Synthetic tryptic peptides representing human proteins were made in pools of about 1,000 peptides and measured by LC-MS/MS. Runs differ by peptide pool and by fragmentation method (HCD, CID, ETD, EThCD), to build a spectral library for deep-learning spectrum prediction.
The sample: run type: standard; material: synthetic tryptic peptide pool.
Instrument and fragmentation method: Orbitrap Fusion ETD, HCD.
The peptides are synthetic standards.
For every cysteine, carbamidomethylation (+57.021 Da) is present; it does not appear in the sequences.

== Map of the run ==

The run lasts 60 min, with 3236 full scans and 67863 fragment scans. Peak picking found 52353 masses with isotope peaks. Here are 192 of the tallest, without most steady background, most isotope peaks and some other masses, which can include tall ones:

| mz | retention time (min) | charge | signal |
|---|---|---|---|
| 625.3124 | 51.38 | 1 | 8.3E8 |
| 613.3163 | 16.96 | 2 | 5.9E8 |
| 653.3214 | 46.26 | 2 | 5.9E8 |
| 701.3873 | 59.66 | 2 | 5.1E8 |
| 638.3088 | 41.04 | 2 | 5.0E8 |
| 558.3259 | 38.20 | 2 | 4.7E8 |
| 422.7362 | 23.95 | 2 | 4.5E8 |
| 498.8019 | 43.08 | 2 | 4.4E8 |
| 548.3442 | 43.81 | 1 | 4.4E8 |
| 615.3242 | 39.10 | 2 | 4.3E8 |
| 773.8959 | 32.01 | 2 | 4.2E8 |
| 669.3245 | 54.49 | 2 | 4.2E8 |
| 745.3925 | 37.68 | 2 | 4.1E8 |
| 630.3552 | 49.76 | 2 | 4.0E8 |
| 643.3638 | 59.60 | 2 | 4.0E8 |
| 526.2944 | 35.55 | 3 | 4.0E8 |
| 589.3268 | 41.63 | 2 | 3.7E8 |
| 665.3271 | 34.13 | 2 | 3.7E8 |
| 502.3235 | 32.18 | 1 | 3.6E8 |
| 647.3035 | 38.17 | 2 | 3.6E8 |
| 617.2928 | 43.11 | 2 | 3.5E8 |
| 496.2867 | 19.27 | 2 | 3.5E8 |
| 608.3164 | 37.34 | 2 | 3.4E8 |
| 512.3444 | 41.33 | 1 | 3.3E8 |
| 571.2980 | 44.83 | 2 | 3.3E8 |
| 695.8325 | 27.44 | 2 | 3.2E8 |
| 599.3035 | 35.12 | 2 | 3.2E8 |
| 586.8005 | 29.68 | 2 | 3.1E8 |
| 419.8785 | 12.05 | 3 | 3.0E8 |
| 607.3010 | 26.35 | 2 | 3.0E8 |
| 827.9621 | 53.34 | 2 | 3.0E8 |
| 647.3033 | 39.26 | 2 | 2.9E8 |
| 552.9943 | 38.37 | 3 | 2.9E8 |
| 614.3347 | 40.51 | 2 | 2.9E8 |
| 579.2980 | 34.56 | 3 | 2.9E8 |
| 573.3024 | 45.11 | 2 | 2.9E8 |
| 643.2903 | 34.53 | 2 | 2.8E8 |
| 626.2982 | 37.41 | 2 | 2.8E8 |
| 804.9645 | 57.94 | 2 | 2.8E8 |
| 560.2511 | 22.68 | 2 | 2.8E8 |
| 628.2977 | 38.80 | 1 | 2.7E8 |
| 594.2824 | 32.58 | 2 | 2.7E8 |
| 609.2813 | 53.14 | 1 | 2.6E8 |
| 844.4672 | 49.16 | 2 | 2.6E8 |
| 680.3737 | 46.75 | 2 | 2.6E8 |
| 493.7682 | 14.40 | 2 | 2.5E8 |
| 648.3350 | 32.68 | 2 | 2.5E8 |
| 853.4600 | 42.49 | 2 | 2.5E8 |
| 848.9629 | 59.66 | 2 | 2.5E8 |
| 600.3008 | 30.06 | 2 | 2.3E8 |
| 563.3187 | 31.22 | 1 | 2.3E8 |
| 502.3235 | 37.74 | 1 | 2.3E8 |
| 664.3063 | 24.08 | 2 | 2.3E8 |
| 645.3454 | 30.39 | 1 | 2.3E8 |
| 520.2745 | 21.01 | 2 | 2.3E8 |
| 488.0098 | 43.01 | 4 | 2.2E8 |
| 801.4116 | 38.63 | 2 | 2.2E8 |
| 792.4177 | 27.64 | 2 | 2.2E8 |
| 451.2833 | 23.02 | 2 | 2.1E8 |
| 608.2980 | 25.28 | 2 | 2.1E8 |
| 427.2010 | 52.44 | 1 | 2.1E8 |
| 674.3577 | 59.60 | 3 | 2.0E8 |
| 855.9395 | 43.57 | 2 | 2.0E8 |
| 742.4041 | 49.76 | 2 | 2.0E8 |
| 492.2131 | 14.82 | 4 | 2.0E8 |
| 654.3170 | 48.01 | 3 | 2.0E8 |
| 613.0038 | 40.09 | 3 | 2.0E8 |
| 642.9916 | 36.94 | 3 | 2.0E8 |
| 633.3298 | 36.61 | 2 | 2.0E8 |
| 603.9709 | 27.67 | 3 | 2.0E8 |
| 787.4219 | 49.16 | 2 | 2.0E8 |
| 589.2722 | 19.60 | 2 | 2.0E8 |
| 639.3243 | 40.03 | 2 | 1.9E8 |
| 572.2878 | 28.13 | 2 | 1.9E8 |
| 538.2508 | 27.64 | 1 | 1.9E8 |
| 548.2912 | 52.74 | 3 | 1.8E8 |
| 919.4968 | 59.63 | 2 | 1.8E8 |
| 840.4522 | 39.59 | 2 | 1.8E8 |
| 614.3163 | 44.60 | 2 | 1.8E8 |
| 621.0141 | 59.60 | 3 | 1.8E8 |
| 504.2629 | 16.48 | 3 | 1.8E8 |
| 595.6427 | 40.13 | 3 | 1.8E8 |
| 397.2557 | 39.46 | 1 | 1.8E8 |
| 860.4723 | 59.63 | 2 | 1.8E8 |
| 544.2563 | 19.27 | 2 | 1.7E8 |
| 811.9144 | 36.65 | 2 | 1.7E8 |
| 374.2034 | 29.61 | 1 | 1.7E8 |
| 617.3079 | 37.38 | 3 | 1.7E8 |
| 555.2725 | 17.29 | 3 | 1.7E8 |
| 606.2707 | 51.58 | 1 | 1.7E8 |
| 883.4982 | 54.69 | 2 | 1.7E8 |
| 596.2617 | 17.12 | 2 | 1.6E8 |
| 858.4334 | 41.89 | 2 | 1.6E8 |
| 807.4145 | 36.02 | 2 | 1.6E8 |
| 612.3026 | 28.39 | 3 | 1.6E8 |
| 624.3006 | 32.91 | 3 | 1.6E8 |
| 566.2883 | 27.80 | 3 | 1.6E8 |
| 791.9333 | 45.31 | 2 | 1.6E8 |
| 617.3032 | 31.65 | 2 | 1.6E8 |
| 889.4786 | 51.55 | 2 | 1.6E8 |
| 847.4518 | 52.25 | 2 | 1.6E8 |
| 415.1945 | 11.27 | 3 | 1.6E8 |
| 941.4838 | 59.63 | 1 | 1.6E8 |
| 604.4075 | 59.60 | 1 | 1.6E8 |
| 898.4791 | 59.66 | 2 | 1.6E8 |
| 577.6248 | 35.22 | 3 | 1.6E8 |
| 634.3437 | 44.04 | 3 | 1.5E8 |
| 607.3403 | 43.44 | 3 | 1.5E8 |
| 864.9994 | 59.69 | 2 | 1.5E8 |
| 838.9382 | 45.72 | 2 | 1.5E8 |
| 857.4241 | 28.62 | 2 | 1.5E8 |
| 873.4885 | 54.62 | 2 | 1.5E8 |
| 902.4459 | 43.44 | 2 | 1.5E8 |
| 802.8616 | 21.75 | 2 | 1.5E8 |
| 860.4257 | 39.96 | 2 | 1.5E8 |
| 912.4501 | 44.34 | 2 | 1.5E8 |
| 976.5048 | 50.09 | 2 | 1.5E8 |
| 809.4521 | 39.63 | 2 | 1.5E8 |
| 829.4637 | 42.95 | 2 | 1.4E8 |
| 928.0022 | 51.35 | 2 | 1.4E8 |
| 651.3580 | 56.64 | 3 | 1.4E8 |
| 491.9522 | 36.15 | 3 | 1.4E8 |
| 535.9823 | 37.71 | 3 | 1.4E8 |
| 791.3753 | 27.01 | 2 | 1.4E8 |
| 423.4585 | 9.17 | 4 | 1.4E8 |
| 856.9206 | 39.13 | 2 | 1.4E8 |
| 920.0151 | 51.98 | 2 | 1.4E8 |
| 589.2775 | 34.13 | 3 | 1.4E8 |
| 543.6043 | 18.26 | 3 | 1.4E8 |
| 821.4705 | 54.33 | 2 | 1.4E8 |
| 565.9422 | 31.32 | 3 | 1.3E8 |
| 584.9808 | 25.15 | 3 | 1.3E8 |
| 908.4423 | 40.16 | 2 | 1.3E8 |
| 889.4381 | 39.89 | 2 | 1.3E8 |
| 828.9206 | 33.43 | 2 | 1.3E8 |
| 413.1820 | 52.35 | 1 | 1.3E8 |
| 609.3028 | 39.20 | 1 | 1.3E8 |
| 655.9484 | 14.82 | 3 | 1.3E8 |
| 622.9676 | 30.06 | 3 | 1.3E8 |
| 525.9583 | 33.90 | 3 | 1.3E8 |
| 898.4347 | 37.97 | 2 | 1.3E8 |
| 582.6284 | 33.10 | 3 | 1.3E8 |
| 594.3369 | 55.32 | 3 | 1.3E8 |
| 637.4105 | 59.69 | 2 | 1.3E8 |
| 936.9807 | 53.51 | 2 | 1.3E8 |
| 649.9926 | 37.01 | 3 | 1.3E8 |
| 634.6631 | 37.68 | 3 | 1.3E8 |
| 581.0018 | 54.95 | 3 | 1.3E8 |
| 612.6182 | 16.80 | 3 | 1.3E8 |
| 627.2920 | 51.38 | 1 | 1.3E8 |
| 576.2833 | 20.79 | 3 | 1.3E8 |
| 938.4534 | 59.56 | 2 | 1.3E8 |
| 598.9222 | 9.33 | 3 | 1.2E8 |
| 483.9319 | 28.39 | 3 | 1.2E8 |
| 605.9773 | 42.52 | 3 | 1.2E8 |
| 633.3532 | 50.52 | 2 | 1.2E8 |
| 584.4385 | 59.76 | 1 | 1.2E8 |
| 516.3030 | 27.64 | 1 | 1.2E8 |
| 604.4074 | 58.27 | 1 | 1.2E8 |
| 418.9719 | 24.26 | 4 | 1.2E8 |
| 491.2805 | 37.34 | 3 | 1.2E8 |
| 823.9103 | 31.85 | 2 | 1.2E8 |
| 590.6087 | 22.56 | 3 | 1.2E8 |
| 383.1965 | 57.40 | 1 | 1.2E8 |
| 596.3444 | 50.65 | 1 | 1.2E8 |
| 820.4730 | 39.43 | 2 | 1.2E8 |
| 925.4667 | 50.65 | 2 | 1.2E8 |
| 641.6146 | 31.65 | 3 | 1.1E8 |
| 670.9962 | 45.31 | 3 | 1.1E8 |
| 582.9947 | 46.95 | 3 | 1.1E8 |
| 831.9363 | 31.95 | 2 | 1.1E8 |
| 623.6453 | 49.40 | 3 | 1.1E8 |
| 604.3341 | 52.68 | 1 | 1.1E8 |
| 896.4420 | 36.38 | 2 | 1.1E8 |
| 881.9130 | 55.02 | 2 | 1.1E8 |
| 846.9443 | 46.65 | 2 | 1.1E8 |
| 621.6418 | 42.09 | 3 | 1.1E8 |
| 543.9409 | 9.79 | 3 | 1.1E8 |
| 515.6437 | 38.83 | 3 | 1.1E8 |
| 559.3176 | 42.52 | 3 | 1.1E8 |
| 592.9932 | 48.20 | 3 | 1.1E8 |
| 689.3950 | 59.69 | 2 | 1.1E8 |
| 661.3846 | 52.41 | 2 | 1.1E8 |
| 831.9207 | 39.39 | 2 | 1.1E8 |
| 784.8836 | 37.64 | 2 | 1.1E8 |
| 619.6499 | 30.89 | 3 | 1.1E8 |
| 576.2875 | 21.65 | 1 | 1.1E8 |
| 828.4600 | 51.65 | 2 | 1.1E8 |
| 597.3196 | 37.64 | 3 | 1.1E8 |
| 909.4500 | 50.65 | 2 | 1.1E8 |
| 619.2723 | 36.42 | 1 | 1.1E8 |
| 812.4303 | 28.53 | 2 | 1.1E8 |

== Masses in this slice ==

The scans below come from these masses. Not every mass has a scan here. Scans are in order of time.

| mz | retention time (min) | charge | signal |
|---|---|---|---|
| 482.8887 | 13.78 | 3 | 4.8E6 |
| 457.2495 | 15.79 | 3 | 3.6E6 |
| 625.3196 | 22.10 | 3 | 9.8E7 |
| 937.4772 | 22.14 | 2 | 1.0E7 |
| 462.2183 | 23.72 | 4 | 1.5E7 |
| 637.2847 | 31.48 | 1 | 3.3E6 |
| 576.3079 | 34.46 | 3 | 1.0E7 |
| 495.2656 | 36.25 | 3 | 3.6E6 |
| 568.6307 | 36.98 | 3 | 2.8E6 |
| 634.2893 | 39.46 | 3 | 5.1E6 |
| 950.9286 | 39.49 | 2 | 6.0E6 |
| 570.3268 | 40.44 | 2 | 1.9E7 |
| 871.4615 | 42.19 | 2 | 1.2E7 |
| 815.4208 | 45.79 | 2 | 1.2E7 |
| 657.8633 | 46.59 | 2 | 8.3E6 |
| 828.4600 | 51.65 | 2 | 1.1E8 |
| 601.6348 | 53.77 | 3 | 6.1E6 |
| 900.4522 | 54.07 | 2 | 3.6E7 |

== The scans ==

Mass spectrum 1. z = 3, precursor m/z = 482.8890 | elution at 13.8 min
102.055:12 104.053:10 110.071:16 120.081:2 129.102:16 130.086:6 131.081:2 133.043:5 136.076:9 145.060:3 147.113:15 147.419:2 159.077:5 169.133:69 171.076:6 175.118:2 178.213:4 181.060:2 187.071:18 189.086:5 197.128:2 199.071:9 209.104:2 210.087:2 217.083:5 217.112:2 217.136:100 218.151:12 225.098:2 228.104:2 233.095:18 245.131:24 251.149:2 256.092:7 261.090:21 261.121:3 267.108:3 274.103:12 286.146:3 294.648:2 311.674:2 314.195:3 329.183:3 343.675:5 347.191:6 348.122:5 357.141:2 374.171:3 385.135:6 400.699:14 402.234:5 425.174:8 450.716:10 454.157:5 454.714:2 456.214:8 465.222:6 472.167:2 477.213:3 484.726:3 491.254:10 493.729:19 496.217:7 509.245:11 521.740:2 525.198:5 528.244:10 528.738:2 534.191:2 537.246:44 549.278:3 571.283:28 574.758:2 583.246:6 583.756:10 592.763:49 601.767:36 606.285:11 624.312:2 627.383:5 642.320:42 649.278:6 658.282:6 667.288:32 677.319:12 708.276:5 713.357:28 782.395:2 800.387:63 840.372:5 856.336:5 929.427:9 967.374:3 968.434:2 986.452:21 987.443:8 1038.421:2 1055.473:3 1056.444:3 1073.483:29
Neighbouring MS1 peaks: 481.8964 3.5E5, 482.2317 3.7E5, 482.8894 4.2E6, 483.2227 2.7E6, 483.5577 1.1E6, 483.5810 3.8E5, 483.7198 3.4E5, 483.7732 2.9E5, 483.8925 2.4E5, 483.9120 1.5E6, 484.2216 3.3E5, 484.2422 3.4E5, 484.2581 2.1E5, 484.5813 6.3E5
Sequence: IMESGESAASHEAK [very strong]
Marked peaks:
y1: 147.113
y2: 218.151
y3: 347.191
y5: 571.283
y5^2: 286.146
y6: 642.320
y7: 713.357
y8: 800.387
y8^2: 400.699
y9: 929.427
y9^2: 465.222
y10: 986.452
y10^2: 493.729
y11: 1073.483
y11^2: 537.246
y12^2: 601.767
y13^2: 667.288
b2: 245.131
b3: 374.171
y1-18: 129.102
y1-17: 130.086
y3-18: 329.183
y6-18: 624.312
y9-18^2: 456.214
y10-18: 968.434
y10-18^2: 484.726
y11-18: 1055.473
y11-18^2: 528.244
y11-17^2: 528.738
y12-18^2: 592.763
y13-18^2: 658.282
a2: 217.136
parent-17^3: 477.213
internal SA-28: 131.081
internal SG: 145.060
internal SA: 159.077
internal GE: 187.071
internal ES-28: 189.086
internal ES-18: 199.071
internal ES: 217.083
internal SH: 225.098
internal ME-28: 233.095
internal ESG-18: 256.092
internal ME: 261.090
internal HE: 267.108
internal ESG: 274.103
internal MES: 348.122
internal ASHE: 425.174
imm. E: 102.055
imm. M: 104.053
imm. H: 110.071
y10 isotope: 987.443

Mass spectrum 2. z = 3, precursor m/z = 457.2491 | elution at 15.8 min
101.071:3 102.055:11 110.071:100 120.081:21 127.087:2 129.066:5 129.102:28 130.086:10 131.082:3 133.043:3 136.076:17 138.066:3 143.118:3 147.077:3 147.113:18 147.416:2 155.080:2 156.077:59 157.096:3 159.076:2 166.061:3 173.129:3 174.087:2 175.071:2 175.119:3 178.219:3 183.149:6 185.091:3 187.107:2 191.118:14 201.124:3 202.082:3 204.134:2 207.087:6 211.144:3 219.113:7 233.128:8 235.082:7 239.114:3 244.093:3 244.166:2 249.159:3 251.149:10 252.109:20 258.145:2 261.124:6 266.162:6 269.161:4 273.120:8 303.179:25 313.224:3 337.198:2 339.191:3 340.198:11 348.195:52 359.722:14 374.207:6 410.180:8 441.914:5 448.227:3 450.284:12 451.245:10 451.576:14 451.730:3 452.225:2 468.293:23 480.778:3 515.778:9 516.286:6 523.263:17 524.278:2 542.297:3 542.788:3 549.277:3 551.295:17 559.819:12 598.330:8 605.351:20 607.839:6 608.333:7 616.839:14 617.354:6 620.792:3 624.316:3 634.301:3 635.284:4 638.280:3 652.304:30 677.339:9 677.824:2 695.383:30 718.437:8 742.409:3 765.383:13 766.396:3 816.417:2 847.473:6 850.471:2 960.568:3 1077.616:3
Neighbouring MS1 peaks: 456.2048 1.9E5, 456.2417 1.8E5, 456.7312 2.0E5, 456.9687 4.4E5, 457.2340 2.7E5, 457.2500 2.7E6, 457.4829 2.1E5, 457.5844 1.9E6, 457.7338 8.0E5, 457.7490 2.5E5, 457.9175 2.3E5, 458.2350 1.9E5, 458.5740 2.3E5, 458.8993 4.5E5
Sequence: HNSALEIHKAIH [very strong]
Marked peaks:
y1: 156.077
y2: 269.161
y3: 340.198
y4: 468.293
y5: 605.351
y5^2: 303.179
y6: 718.437
y6^2: 359.722
y7: 847.473
y8: 960.568
y8^2: 480.778
y10^2: 559.819
y11^2: 616.839
b2: 252.109
b4: 410.180
b5: 523.263
b6: 652.304
b7: 765.383
b8^2: 451.730
b9^2: 515.778
b10^2: 551.295
b11^2: 607.839
y1-18: 138.066
y2-18: 251.149
y4-18: 450.284
y11-17^2: 608.333
b2-17: 235.082
b6-18: 634.301
b6-17: 635.284
b10-18^2: 542.297
b10-17^2: 542.788
a6: 624.316
parent-18^3: 451.245
parent-17^3: 451.576
internal SA-28: 131.082
internal SA: 159.076
internal NS-28: 174.087
internal NS: 202.082
internal HK: 266.162
internal NSA: 273.120
internal KAI: 313.224
internal HKA: 337.198
imm. E: 102.055
imm. H: 110.071
b8^2 isotope: 452.225
b9^2 isotope: 516.286
b7 isotope: 766.396

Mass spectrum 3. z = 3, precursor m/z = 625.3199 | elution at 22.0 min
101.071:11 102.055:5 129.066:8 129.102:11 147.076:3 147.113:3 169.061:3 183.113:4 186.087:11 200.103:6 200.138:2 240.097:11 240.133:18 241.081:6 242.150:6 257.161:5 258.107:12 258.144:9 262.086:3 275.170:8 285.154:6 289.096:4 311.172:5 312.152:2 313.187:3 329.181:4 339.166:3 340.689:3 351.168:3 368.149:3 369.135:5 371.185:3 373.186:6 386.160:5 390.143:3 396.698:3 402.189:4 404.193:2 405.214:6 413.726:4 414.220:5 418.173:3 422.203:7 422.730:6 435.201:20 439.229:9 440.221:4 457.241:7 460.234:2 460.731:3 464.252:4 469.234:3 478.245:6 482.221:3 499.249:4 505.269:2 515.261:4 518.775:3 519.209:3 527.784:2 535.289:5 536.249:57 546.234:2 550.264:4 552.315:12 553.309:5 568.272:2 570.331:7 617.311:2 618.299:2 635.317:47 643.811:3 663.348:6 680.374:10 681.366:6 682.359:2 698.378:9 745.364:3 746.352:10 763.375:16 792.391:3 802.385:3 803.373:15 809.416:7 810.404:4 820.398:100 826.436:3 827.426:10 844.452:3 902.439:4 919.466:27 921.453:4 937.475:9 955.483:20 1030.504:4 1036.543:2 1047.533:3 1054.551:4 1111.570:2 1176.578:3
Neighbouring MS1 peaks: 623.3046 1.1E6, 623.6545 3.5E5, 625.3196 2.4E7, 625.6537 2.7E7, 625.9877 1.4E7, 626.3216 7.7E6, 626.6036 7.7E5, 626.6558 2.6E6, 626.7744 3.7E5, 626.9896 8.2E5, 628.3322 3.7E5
Sequence: EKAQLQEQVGQVTCQK [very strong]
Marked peaks:
y1: 147.113
y2: 275.170
y3: 435.201
y4: 536.249
y5: 635.317
y6: 763.375
y7: 820.398
y8: 919.466
y8^2: 460.234
y9: 1047.533
y10: 1176.578
b2: 258.144
b3: 329.181
b4: 457.241
b5: 570.331
b6: 698.378
b7: 827.426
b7^2: 414.220
b8: 955.483
b8^2: 478.245
b9: 1054.551
b9^2: 527.784
b10: 1111.570
y1-18: 129.102
y2-18: 257.161
y3-17: 418.173
y5-18: 617.311
y6-18: 745.364
y6-17: 746.352
y6-18^2: 373.186
y7-18: 802.385
y7-17: 803.373
y7-17^2: 402.189
y8-17: 902.439
y9-17: 1030.504
y9-18^2: 515.261
y11-18^2: 643.811
b2-18: 240.133
b3-18: 311.172
b3-17: 312.152
b4-18: 439.229
b5-18: 552.315
b6-18: 680.374
b6-18^2: 340.689
b7-18: 809.416
b7-17: 810.404
b7-18^2: 405.214
b8-18: 937.475
b8-18^2: 469.234
b9-18: 1036.543
b9-18^2: 518.775
a1: 102.055
internal GQ: 186.087
internal AQ: 200.103
internal KA: 200.138
internal QE-18: 240.097
internal QL: 242.150
internal QE: 258.107
internal TC: 262.086
internal QVG: 285.154
internal CQ: 289.096
internal AQL: 313.187
internal TCQ: 390.143
internal QLQE: 499.249
imm. Q: 101.071
b5-18 isotope: 553.309
b6-18 isotope: 681.366
b6-18 2nd isotope: 682.359

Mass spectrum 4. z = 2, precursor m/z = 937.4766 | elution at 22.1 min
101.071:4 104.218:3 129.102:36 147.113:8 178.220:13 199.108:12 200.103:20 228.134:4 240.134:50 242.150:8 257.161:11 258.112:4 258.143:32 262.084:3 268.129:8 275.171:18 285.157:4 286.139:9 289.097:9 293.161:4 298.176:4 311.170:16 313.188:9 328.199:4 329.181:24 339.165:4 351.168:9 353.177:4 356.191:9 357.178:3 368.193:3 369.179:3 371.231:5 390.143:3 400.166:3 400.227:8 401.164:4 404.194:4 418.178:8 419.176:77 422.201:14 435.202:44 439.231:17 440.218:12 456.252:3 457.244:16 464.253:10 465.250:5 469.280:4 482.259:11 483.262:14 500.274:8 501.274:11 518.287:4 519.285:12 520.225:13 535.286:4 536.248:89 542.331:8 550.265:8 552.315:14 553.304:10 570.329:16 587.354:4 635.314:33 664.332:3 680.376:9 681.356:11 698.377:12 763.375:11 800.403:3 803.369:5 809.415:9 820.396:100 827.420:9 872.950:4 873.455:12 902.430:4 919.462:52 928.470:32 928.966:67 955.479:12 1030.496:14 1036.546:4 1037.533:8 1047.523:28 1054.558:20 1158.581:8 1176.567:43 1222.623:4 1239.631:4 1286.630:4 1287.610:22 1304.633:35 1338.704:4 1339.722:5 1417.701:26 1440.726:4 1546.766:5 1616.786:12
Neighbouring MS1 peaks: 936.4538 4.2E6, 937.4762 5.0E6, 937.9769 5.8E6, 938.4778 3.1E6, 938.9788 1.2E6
The same neutral mass as scan 3, in a different charge state and at about the same time. The peaks in common include that scan's y3, y4, y5, y6, y7, y8, y9 and y10.
Sequence: EKAQLQEQVGQVTCQK [very strong]
Marked peaks:
y1: 147.113
y2: 275.171
y3: 435.202
y4: 536.248
y5: 635.314
y6: 763.375
y7: 820.396
y8: 919.462
y9: 1047.523
y10: 1176.567
y11: 1304.633
y12: 1417.701
y14: 1616.786
y15^2: 872.950
b2: 258.143
b3: 329.181
b4: 457.244
b5: 570.329
b6: 698.377
b7: 827.420
b8: 955.479
b9: 1054.558
b11: 1239.631
b12: 1338.704
b14^2: 800.403
y1-18: 129.102
y2-18: 257.161
y3-17: 418.178
y7-17: 803.369
y8-17: 902.430
y9-17: 1030.496
y11-18: 1286.630
y11-17: 1287.610
b2-18: 240.134
b3-18: 311.170
b4-18: 439.231
b4-17: 440.218
b5-18: 552.315
b5-17: 553.304
b6-18: 680.376
b6-17: 681.356
b7-18: 809.415
b9-18: 1036.546
b9-17: 1037.533
b11-17: 1222.623
a5: 542.331
parent-18^2: 928.470
parent-17^2: 928.966
internal AQ: 200.103
internal QV: 228.134
internal QL: 242.150
internal QE: 258.112
internal TC: 262.084
internal QVG: 285.157
internal CQ: 289.097
internal AQL: 313.188
internal KAQ: 328.199
internal EQV-18: 339.165
internal EQV: 357.178
internal TCQ: 390.143
imm. Q: 101.071
b12 isotope: 1339.722

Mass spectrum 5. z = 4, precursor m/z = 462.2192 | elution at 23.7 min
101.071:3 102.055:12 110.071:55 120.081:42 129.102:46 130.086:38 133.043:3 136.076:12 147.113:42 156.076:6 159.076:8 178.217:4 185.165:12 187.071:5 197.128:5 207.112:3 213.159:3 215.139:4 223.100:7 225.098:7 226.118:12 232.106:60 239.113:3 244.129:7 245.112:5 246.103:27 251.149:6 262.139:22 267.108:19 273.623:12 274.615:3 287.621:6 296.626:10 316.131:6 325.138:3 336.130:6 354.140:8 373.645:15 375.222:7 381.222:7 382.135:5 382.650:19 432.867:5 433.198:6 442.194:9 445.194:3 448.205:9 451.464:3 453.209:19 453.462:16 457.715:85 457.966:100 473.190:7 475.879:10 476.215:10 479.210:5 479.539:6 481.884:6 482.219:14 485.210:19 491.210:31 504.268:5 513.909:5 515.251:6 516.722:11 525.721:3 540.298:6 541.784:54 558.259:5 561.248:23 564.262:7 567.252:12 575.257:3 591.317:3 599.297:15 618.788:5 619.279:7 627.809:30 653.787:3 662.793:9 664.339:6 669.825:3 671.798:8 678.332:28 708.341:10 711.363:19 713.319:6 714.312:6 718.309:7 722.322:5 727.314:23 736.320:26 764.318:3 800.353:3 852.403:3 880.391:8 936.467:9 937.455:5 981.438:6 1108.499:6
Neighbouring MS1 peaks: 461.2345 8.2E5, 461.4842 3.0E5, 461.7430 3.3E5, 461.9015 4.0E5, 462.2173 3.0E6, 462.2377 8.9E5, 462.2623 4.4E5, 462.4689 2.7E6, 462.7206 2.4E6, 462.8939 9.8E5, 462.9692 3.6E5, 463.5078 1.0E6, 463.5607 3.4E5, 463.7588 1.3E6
Sequence: ESHHTGDFRFQEIDK [very strong]
Marked peaks:
y1: 147.113
y2: 262.139
y3: 375.222
y4: 504.268
y8^2: 541.784
y9^2: 599.297
y10^2: 627.809
y11^2: 678.332
b3: 354.140
b4^2: 246.103
b5^2: 296.626
b6^2: 325.138
b7^2: 382.650
b11^2: 671.798
b11^3: 448.205
b12^2: 736.320
b14^3: 567.252
y1-18: 129.102
y1-17: 130.086
y2-18: 244.129
y2-17: 245.112
y11-17^2: 669.825
b3-18: 336.130
b4-18: 473.190
b5-18^2: 287.621
b6-18^2: 316.131
b7-18^2: 373.645
b9-17^2: 525.721
b11-18^2: 662.793
b12-18^2: 727.314
a1: 102.055
parent-18^4: 457.715
parent-17^4: 457.966
internal TG: 159.076
internal SH: 225.098
internal HT: 239.113
internal HHTG: 433.198
imm. Q: 101.071
imm. H: 110.071
imm. F: 120.081

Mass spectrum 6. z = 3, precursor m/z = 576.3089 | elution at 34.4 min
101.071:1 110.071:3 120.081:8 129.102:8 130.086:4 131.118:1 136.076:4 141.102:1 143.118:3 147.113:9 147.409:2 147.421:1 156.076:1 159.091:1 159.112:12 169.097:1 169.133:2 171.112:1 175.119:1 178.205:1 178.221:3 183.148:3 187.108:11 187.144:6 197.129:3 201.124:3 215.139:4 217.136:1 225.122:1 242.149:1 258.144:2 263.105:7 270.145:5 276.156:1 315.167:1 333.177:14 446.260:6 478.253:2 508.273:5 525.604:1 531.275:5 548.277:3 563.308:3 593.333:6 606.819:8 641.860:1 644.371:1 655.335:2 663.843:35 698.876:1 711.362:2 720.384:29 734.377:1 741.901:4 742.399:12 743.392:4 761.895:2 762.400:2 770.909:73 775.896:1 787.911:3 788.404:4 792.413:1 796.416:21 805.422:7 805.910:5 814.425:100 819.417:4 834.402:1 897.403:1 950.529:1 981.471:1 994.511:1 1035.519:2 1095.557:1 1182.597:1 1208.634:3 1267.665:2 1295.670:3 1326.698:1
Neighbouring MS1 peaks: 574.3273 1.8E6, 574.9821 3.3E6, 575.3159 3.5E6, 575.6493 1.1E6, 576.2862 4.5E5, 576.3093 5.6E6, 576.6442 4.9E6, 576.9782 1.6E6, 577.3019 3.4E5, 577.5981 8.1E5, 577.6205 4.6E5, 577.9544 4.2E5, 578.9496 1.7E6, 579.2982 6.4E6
Sequence: VSTLNSYRNVFIGEK [very strong]
Marked peaks:
y1: 147.113
y2: 276.156
y3: 333.177
y4: 446.260
y5: 593.333
y9^2: 563.308
y10^2: 606.819
y11^2: 663.843
y12^2: 720.384
y13^2: 770.909
y14^2: 814.425
b2: 187.108
b9: 1035.519
y1-18: 129.102
y1-17: 130.086
y2-18: 258.144
y3-18: 315.167
y11-17^2: 655.335
y13-17^2: 762.400
y14-18^2: 805.422
y14-17^2: 805.910
b2-18: 169.097
b3-18: 270.145
a2: 159.112
internal IG-28: 143.118
internal IG: 171.112
internal TL-28: 187.144
internal TL-18: 197.129
internal TL: 215.139
imm. F: 120.081
imm. Y: 136.076

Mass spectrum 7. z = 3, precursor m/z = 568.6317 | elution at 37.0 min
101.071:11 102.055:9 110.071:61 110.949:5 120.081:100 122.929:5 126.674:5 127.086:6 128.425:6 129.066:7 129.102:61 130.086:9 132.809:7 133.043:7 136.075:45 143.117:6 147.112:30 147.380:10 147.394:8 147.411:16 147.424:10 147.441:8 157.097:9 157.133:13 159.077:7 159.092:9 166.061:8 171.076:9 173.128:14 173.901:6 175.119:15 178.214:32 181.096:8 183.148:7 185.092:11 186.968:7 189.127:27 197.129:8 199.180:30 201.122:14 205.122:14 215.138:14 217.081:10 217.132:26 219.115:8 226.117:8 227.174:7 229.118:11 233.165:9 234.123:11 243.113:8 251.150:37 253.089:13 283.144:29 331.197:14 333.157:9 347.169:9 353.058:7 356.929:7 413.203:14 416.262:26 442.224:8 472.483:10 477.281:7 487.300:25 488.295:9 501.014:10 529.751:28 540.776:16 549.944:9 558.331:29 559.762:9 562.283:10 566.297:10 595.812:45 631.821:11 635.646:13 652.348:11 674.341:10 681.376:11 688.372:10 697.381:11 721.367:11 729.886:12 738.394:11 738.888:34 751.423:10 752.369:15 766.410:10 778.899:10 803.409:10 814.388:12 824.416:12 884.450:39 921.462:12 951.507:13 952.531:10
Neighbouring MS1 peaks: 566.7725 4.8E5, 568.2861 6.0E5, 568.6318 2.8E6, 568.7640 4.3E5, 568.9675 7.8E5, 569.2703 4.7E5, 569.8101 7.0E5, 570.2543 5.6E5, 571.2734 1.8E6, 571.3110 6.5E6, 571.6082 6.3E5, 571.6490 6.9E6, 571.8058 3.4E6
Sequence: no confident match

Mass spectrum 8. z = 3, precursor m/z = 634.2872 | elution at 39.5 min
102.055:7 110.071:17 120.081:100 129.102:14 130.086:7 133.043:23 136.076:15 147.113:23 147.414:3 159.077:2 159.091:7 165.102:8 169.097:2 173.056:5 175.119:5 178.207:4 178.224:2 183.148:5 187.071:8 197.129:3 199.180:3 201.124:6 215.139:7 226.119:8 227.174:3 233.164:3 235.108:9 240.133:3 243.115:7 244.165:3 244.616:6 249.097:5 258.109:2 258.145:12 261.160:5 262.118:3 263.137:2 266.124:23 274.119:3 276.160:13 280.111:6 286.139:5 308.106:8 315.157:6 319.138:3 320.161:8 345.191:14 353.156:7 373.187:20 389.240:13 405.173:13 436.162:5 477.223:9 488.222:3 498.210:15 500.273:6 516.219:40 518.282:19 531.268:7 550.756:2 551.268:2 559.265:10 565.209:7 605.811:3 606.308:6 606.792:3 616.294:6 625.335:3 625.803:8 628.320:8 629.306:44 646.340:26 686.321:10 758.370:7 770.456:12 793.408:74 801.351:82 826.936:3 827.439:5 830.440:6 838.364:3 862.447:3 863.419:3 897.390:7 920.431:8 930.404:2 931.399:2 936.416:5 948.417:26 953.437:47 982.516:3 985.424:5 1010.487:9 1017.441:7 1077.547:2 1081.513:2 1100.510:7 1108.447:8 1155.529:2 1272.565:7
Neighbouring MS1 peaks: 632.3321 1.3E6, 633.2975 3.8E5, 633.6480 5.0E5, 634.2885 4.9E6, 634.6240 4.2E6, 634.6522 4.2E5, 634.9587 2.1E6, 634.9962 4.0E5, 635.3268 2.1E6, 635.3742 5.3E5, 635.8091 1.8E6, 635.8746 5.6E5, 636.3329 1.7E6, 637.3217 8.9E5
Sequence: QSYHIGDFCFQEIEK [very strong]
Marked peaks:
y1: 147.113
y2: 276.160
y3: 389.240
y4: 518.282
y5: 646.340
y6: 793.408
y7: 953.437
y7^2: 477.223
y8: 1100.510
y8^2: 550.756
y10: 1272.565
b4: 516.219
b5: 629.306
b5^2: 315.157
b6: 686.321
b7: 801.351
b8: 948.417
b9: 1108.447
y1-18: 129.102
y1-17: 130.086
y2-18: 258.145
y4-18: 500.273
y5-18: 628.320
y7-17: 936.416
b4-18: 498.210
b8-18: 930.404
b8-17: 931.399
a4: 488.222
a8: 920.431
internal GD: 173.056
internal QE: 258.109
internal FC-28: 280.111
internal IGD: 286.139
internal FC: 308.106
internal FQE: 405.173
internal CFQ: 436.162
internal CFQE: 565.209
imm. E: 102.055
imm. H: 110.071
imm. F: 120.081
imm. C(cam): 133.043
imm. Y: 136.076

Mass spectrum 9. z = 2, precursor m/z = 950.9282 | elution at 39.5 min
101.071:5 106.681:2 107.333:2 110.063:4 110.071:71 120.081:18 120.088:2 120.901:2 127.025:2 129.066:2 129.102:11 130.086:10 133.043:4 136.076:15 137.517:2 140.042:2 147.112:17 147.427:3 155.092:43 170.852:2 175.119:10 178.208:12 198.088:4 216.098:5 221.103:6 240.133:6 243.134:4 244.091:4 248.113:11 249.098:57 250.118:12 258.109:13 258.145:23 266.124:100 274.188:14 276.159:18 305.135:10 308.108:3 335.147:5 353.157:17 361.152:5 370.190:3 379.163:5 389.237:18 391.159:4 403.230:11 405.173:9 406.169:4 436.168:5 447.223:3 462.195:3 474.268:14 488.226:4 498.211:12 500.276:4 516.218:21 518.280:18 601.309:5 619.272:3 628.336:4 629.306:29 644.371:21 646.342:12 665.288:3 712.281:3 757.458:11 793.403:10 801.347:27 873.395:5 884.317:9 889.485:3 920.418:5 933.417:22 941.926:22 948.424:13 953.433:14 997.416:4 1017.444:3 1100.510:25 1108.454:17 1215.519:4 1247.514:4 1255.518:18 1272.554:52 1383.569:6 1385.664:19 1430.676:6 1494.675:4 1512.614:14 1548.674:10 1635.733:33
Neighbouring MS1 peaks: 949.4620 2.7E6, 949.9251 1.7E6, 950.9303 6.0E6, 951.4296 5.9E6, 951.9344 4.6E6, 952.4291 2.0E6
Same neutral mass as scan 8, at another charge and at about the same time. Shared peaks include scan 8's y2, y3, y4, y5, y6, y7, y8 and y10.
Sequence: QSYHIGDFCFQEIEK [very strong]
Marked peaks:
y1: 147.112
y2: 276.159
y3: 389.237
y4: 518.280
y5: 646.342
y6: 793.403
y7: 953.433
y8: 1100.510
y9: 1215.519
y10: 1272.554
y11: 1385.664
b2: 216.098
b3: 379.163
b4: 516.218
b5: 629.306
b7: 801.347
b8: 948.424
b9: 1108.454
b10: 1255.518
b11: 1383.569
b12: 1512.614
y1-18: 129.102
y1-17: 130.086
y2-18: 258.145
y4-18: 500.276
y5-18: 628.336
b2-18: 198.088
b3-18: 361.152
b4-18: 498.211
b10-18^2: 619.272
a1: 101.071
a4: 488.226
a5: 601.309
a8: 920.418
parent-18^2: 941.926
internal EI: 243.134
internal QE: 258.109
internal FC: 308.108
internal FQE: 405.173
internal CFQ: 436.168
imm. H: 110.071
imm. F: 120.081
imm. C(cam): 133.043
imm. Y: 136.076
internal FQE isotope: 406.169

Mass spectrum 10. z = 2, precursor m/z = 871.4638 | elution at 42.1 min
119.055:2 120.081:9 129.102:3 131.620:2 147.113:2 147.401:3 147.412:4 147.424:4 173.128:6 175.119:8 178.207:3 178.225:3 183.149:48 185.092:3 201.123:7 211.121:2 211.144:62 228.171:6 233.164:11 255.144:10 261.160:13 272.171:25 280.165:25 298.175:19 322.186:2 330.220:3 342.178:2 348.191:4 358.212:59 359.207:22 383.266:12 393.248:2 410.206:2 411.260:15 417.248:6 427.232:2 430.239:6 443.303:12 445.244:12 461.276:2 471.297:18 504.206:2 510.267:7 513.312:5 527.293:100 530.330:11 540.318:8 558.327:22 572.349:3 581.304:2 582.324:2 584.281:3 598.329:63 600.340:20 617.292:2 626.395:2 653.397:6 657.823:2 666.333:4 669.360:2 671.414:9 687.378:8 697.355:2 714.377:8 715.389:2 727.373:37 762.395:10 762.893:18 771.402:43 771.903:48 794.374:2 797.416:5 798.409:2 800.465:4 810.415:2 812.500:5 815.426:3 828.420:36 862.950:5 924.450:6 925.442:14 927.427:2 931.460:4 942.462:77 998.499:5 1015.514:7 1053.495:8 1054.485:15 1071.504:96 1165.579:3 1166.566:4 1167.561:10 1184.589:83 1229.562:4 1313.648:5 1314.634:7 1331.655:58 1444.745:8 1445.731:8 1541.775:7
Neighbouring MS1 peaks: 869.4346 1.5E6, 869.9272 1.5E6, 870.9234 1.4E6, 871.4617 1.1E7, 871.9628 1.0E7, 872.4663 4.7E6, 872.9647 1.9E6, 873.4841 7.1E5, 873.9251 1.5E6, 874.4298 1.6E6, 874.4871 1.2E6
Sequence: SPLLFLENTEAPASPR [very strong]
Marked peaks:
y1: 175.119
y2: 272.171
y3: 359.207
y4: 430.239
y5: 527.293
y6: 598.329
y7: 727.373
y8: 828.420
y9: 942.462
y10: 1071.504
y11: 1184.589
y12: 1331.655
y12^2: 666.333
y13: 1444.745
b2: 185.092
b3: 298.175
b4: 411.260
b5: 558.327
b6: 671.414
y2-17: 255.144
y3-17: 342.178
y5-17: 510.267
y6-17: 581.304
y8-18: 810.415
y9-18: 924.450
y9-17: 925.442
y10-18: 1053.495
y10-17: 1054.485
y11-17: 1167.561
y11-17^2: 584.281
y12-18: 1313.648
y12-17: 1314.634
y12-17^2: 657.823
b3-18: 280.165
b4-18: 393.248
b5-18: 540.318
b6-18: 653.397
a4: 383.266
a5: 530.330
parent-17^2: 862.950
internal PL-28: 183.149
internal PL: 211.144
internal LF-28: 233.164
internal LF: 261.160
internal PLLF: 471.297
imm. F: 120.081
y13 isotope: 1445.731

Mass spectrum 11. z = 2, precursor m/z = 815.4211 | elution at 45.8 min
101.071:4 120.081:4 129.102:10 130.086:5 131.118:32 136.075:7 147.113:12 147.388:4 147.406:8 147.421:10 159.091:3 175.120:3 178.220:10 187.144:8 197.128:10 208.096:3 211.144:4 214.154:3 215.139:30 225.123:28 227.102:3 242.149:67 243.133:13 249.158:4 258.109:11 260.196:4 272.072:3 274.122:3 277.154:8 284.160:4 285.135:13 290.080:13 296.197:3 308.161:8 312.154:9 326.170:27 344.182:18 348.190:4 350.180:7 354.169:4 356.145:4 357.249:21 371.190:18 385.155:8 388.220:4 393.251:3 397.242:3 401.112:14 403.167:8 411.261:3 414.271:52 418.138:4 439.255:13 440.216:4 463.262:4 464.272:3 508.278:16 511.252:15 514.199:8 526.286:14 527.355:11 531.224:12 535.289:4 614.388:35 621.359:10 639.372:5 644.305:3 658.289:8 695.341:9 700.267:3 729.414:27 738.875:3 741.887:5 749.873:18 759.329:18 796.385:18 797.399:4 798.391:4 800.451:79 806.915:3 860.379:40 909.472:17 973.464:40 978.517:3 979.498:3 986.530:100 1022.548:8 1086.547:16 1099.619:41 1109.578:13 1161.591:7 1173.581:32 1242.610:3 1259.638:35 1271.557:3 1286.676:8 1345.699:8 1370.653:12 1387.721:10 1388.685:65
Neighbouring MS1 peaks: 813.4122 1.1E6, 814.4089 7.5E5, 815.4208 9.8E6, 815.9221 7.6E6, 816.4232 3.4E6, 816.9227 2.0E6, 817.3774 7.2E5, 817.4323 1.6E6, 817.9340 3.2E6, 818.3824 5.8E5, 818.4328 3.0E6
Sequence: LQECLWADSLGPLK [very strong]
Marked peaks:
y1: 147.113
y2: 260.196
y3: 357.249
y4: 414.271
y5: 527.355
y6: 614.388
y7: 729.414
y8: 800.451
y9: 986.530
y10: 1099.619
y11: 1259.638
y12: 1388.685
b2: 242.149
b3: 371.190
b4: 531.224
b5: 644.305
b12: 1370.653
y1-18: 129.102
y1-17: 130.086
y4-17: 397.242
y11-17: 1242.610
y13-18^2: 749.873
b2-17: 225.123
b3-17: 354.169
b4-17: 514.199
a2: 214.154
parent-17^2: 806.915
internal PL: 211.144
internal QE: 258.109
internal EC-18: 272.072
internal CL: 274.122
internal EC: 290.080
internal ECL-18: 385.155
internal ECL: 403.167
internal QEC: 418.138
imm. Q: 101.071
imm. W: 159.091

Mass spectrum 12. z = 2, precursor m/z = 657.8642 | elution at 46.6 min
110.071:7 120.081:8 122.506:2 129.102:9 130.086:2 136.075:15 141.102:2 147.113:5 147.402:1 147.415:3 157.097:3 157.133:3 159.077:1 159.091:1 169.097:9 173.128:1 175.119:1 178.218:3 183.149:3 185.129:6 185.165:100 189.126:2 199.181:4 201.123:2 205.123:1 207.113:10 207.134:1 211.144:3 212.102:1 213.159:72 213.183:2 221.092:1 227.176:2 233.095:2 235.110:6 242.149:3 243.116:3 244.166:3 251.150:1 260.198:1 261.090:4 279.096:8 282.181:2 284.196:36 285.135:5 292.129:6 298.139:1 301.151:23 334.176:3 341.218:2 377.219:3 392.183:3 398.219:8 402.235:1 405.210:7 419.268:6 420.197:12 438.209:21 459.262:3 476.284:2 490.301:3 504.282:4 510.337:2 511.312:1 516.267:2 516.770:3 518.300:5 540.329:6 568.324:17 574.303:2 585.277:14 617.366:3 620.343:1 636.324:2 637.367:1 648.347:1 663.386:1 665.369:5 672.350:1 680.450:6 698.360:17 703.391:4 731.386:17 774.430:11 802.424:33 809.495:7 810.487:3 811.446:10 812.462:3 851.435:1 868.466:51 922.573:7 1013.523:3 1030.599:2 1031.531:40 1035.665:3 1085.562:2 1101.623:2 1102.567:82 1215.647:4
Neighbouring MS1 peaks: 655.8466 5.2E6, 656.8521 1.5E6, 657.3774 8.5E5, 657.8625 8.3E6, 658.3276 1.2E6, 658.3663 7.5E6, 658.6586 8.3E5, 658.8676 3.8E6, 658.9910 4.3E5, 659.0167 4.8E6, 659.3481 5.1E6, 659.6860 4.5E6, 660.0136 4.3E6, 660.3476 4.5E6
Sequence: VIAYGLLFHPNA [very strong]
Marked peaks:
y3: 301.151
y4: 438.209
y5: 585.277
y6: 698.360
y7: 811.446
y8: 868.466
y9: 1031.531
y9^2: 516.267
y10: 1102.567
y11: 1215.647
b2: 213.159
b3: 284.196
b5: 504.282
b6: 617.366
y4-18: 420.197
y8-17: 851.435
a2: 185.165
a5: 476.284
internal IA-28: 157.133
internal IA: 185.129
internal LL-28: 199.181
internal AY-28: 207.113
internal PN: 212.102
internal YG: 221.092
internal LL: 227.176
internal AY: 235.110
internal FH: 285.135
internal AYG: 292.129
internal YGL: 334.176
internal LFH: 398.219
internal IAYG: 405.210
imm. H: 110.071
imm. F: 120.081
imm. Y: 136.075
y7 isotope: 812.462

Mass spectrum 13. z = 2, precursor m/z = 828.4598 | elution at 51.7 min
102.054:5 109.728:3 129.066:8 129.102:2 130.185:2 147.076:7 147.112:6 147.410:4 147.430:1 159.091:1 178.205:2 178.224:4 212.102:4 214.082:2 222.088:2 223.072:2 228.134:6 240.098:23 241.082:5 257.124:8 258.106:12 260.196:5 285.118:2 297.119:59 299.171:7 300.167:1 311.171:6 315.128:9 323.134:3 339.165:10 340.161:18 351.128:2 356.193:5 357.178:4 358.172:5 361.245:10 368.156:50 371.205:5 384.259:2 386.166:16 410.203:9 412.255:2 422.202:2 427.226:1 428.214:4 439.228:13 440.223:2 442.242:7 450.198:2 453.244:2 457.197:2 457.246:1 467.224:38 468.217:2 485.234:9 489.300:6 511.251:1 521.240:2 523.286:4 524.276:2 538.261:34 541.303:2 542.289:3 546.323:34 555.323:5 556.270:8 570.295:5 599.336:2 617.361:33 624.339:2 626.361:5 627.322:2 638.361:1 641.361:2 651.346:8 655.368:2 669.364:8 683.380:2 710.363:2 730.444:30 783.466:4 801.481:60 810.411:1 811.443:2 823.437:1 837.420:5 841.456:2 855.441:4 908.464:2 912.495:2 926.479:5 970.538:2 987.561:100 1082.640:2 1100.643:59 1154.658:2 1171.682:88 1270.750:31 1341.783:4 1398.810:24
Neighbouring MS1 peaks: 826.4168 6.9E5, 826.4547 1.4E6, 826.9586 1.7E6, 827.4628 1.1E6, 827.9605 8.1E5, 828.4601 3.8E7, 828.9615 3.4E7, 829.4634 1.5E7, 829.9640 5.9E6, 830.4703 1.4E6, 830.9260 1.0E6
Sequence: EQGAVALWALAGQTLK [very strong]
Marked peaks:
y1: 147.112
y2: 260.196
y3: 361.245
y4: 489.300
y5: 546.323
y6: 617.361
y7: 730.444
y8: 801.481
y9: 987.561
y10: 1100.643
y11: 1171.682
y12: 1270.750
y13: 1341.783
y14: 1398.810
b2: 258.106
b3: 315.128
b4: 386.166
b5: 485.234
b6: 556.270
b8: 855.441
b9: 926.479
y1-18: 129.102
y8-18: 783.466
y9-17: 970.538
y10-18: 1082.640
y11-17: 1154.658
b2-18: 240.098
b2-17: 241.082
b3-18: 297.119
b4-18: 368.156
b5-18: 467.224
b6-18: 538.261
b7-18: 651.346
b8-18: 837.420
b9-18: 908.464
a1: 102.054
a4: 358.172
a5: 457.246
internal GA: 129.066
internal GAV: 228.134
internal QGA: 257.124
internal GAVA: 299.171
internal LW: 300.167
internal QGAV: 356.193
internal ALW: 371.205
internal ALWA: 442.242
imm. W: 159.091

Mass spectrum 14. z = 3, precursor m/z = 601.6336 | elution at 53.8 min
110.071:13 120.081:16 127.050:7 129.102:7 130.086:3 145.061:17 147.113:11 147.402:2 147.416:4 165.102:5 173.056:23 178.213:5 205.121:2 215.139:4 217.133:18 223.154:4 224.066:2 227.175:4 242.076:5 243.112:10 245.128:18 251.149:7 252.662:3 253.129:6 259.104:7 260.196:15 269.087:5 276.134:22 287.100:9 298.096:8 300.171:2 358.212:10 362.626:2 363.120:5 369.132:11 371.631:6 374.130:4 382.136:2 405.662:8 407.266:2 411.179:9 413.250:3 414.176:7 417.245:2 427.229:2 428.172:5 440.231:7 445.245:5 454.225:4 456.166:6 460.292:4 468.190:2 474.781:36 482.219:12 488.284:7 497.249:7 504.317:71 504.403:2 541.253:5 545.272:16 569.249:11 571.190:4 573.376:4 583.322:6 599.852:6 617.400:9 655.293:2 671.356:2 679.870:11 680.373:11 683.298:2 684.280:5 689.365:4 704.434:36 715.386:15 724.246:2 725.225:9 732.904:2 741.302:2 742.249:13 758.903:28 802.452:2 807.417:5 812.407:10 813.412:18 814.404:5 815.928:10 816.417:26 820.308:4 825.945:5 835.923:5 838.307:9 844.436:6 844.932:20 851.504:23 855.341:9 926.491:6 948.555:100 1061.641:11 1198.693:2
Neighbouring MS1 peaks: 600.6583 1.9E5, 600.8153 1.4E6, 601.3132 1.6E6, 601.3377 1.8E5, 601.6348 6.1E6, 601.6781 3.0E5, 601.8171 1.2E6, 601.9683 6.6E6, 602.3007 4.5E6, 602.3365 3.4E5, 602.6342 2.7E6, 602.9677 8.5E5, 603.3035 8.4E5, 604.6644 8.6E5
Sequence: DGNSACHLPFSLPFLK [very strong]
Marked peaks:
y1: 147.113
y2: 260.196
y3: 407.266
y4: 504.317
y4^2: 252.662
y5: 617.400
y6: 704.434
y7: 851.504
y8: 948.555
y8^2: 474.781
y9: 1061.641
y10: 1198.693
y10^2: 599.852
y11^2: 679.870
y12^2: 715.386
y13^2: 758.903
y14^2: 815.928
y15^2: 844.436
b2: 173.056
b3: 287.100
b4: 374.130
b7^2: 371.631
b8: 855.341
b8^2: 428.172
y1-18: 129.102
y1-17: 130.086
y7-18^2: 417.245
y11-17^2: 671.356
y14-17^2: 807.417
y15-17^2: 835.923
b3-18: 269.087
b7-18: 724.246
b7-17: 725.225
b7-18^2: 362.626
b7-17^2: 363.120
b8-17: 838.307
b9-17^2: 468.190
a2: 145.061
a3: 259.104
internal PF-28: 217.133
internal HL-28: 223.154
internal PF: 245.128
internal HL: 251.149
internal CH: 298.096
internal LPF: 358.212
internal ACH: 369.132
internal CHL: 411.179
internal LPFS: 445.245
internal SACH: 456.166
internal ACHL: 482.219
internal PFSLPF: 689.365
imm. H: 110.071
imm. F: 120.081
y11^2 isotope: 680.373

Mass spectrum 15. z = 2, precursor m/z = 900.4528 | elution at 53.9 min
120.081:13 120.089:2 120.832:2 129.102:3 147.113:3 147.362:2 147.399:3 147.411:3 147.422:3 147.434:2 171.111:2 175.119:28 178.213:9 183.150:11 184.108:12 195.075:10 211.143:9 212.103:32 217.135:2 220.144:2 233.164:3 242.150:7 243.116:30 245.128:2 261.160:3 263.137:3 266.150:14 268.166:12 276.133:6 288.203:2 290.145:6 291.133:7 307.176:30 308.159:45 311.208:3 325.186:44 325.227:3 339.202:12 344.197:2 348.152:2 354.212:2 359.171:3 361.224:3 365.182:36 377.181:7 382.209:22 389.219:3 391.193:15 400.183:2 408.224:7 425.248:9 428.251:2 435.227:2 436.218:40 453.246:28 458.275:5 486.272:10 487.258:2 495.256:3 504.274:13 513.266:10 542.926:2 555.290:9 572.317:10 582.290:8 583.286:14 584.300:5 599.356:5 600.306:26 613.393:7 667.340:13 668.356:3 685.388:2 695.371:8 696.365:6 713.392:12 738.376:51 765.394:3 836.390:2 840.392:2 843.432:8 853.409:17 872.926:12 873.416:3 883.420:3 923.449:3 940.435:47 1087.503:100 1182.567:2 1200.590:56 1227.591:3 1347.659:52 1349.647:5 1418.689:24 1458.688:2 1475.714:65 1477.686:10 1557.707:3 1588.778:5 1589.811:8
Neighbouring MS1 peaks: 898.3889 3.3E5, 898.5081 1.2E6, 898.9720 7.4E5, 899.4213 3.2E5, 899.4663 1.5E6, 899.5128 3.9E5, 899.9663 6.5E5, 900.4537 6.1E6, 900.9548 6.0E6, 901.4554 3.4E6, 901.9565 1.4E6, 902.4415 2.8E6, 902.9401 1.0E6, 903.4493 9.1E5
Sequence: NPLGAFIFSDAYLTDR [very strong]
Marked peaks:
y1: 175.119
y2: 290.145
y3: 391.193
y4: 504.274
y5: 667.340
y6: 738.376
y7: 853.409
y8: 940.435
y9: 1087.503
y10: 1200.590
y11: 1347.659
y12: 1418.689
y13: 1475.714
y14: 1588.778
y15^2: 843.432
b2: 212.103
b3: 325.186
b4: 382.209
b5: 453.246
b6: 600.306
b7: 713.392
y4-18: 486.272
y10-18: 1182.567
y13-17: 1458.688
b2-17: 195.075
b3-18: 307.176
b3-17: 308.159
b4-17: 365.182
b5-18: 435.227
b5-17: 436.218
b6-17: 583.286
b7-17: 696.365
a2: 184.108
a4: 354.212
a5: 425.248
a6: 572.317
internal LG: 171.111
internal PL-28: 183.150
internal PL: 211.143
internal FI-28: 233.164
internal LGA: 242.150
internal FI: 261.160
internal PLG: 268.166
internal GAF: 276.133
internal PLGA: 339.202
internal LGAF: 389.219
internal FIF: 408.224
internal FIFS: 495.256
internal PLGAFI: 599.356
imm. F: 120.081
b6-17 isotope: 584.300

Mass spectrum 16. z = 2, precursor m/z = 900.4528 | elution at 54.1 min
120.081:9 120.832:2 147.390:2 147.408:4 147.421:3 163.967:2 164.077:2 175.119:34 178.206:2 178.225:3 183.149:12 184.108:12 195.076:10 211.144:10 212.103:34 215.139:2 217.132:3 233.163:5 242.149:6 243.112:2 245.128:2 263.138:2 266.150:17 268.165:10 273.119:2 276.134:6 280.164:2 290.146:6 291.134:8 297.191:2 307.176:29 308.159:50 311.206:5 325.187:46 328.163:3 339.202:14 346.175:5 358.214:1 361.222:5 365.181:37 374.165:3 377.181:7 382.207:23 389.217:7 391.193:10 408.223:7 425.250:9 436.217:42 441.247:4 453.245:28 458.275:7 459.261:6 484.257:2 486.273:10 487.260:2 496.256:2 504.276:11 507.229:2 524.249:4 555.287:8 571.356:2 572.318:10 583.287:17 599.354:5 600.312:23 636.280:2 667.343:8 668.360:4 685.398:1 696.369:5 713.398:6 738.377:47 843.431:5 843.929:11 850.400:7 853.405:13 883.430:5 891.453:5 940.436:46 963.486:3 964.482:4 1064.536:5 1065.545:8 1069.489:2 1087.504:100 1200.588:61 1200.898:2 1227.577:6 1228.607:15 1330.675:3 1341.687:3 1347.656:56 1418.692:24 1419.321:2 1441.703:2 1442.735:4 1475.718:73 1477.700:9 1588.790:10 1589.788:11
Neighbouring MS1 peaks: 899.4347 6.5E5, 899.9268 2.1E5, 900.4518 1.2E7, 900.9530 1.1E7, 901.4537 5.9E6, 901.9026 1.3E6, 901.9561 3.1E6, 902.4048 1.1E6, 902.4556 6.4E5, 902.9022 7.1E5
The same precursor as scan 15 and at about the same time. The peaks in common include that scan's y8, y9, y10, y11, y12, y13, y14 and y15^2.
Sequence: NPLGAFIFSDAYLTDR [very strong]
Marked peaks:
y1: 175.119
y2: 290.146
y3: 391.193
y4: 504.276
y5: 667.343
y6: 738.377
y7: 853.405
y8: 940.436
y9: 1087.504
y10: 1200.588
y11: 1347.656
y12: 1418.692
y13: 1475.718
y14: 1588.790
y15^2: 843.431
b2: 212.103
b3: 325.187
b4: 382.207
b5: 453.245
b6: 600.312
b7: 713.398
y2-17: 273.119
y3-17: 374.165
y4-18: 486.273
y9-18: 1069.489
b2-17: 195.076
b3-18: 307.176
b3-17: 308.159
b4-17: 365.181
b5-17: 436.217
b6-17: 583.287
b7-17: 696.369
a2: 184.108
a3: 297.191
a5: 425.250
a6: 572.318
a7: 685.398
parent-18^2: 891.453
internal PL-28: 183.149
internal PL: 211.144
internal LT: 215.139
internal LGA: 242.149
internal PLG: 268.165
internal GAF: 276.134
internal PLGA: 339.202
internal LGAF: 389.217
internal FIF: 408.223
internal PLGAFI: 599.354
imm. F: 120.081
y14 isotope: 1589.788

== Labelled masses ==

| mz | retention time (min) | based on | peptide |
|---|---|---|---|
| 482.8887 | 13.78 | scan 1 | IMESGESAASHEAK |
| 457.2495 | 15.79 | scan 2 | HNSALEIHKAIH |
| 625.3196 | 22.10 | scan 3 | EKAQLQEQVGQVTCQK |
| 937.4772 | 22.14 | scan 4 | EKAQLQEQVGQVTCQK |
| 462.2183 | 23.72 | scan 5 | ESHHTGDFRFQEIDK |
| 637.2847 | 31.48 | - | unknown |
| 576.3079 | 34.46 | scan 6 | VSTLNSYRNVFIGEK |
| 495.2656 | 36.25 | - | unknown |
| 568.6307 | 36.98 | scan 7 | unknown |
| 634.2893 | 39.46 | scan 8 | QSYHIGDFCFQEIEK |
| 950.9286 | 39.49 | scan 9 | QSYHIGDFCFQEIEK |
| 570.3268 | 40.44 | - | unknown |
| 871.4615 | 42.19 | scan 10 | SPLLFLENTEAPASPR |
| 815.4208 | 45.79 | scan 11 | LQECLWADSLGPLK |
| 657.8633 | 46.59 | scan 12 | VIAYGLLFHPNA |
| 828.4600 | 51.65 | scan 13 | EQGAVALWALAGQTLK |
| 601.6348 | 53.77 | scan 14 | DGNSACHLPFSLPFLK |
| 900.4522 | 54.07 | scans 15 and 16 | NPLGAFIFSDAYLTDR |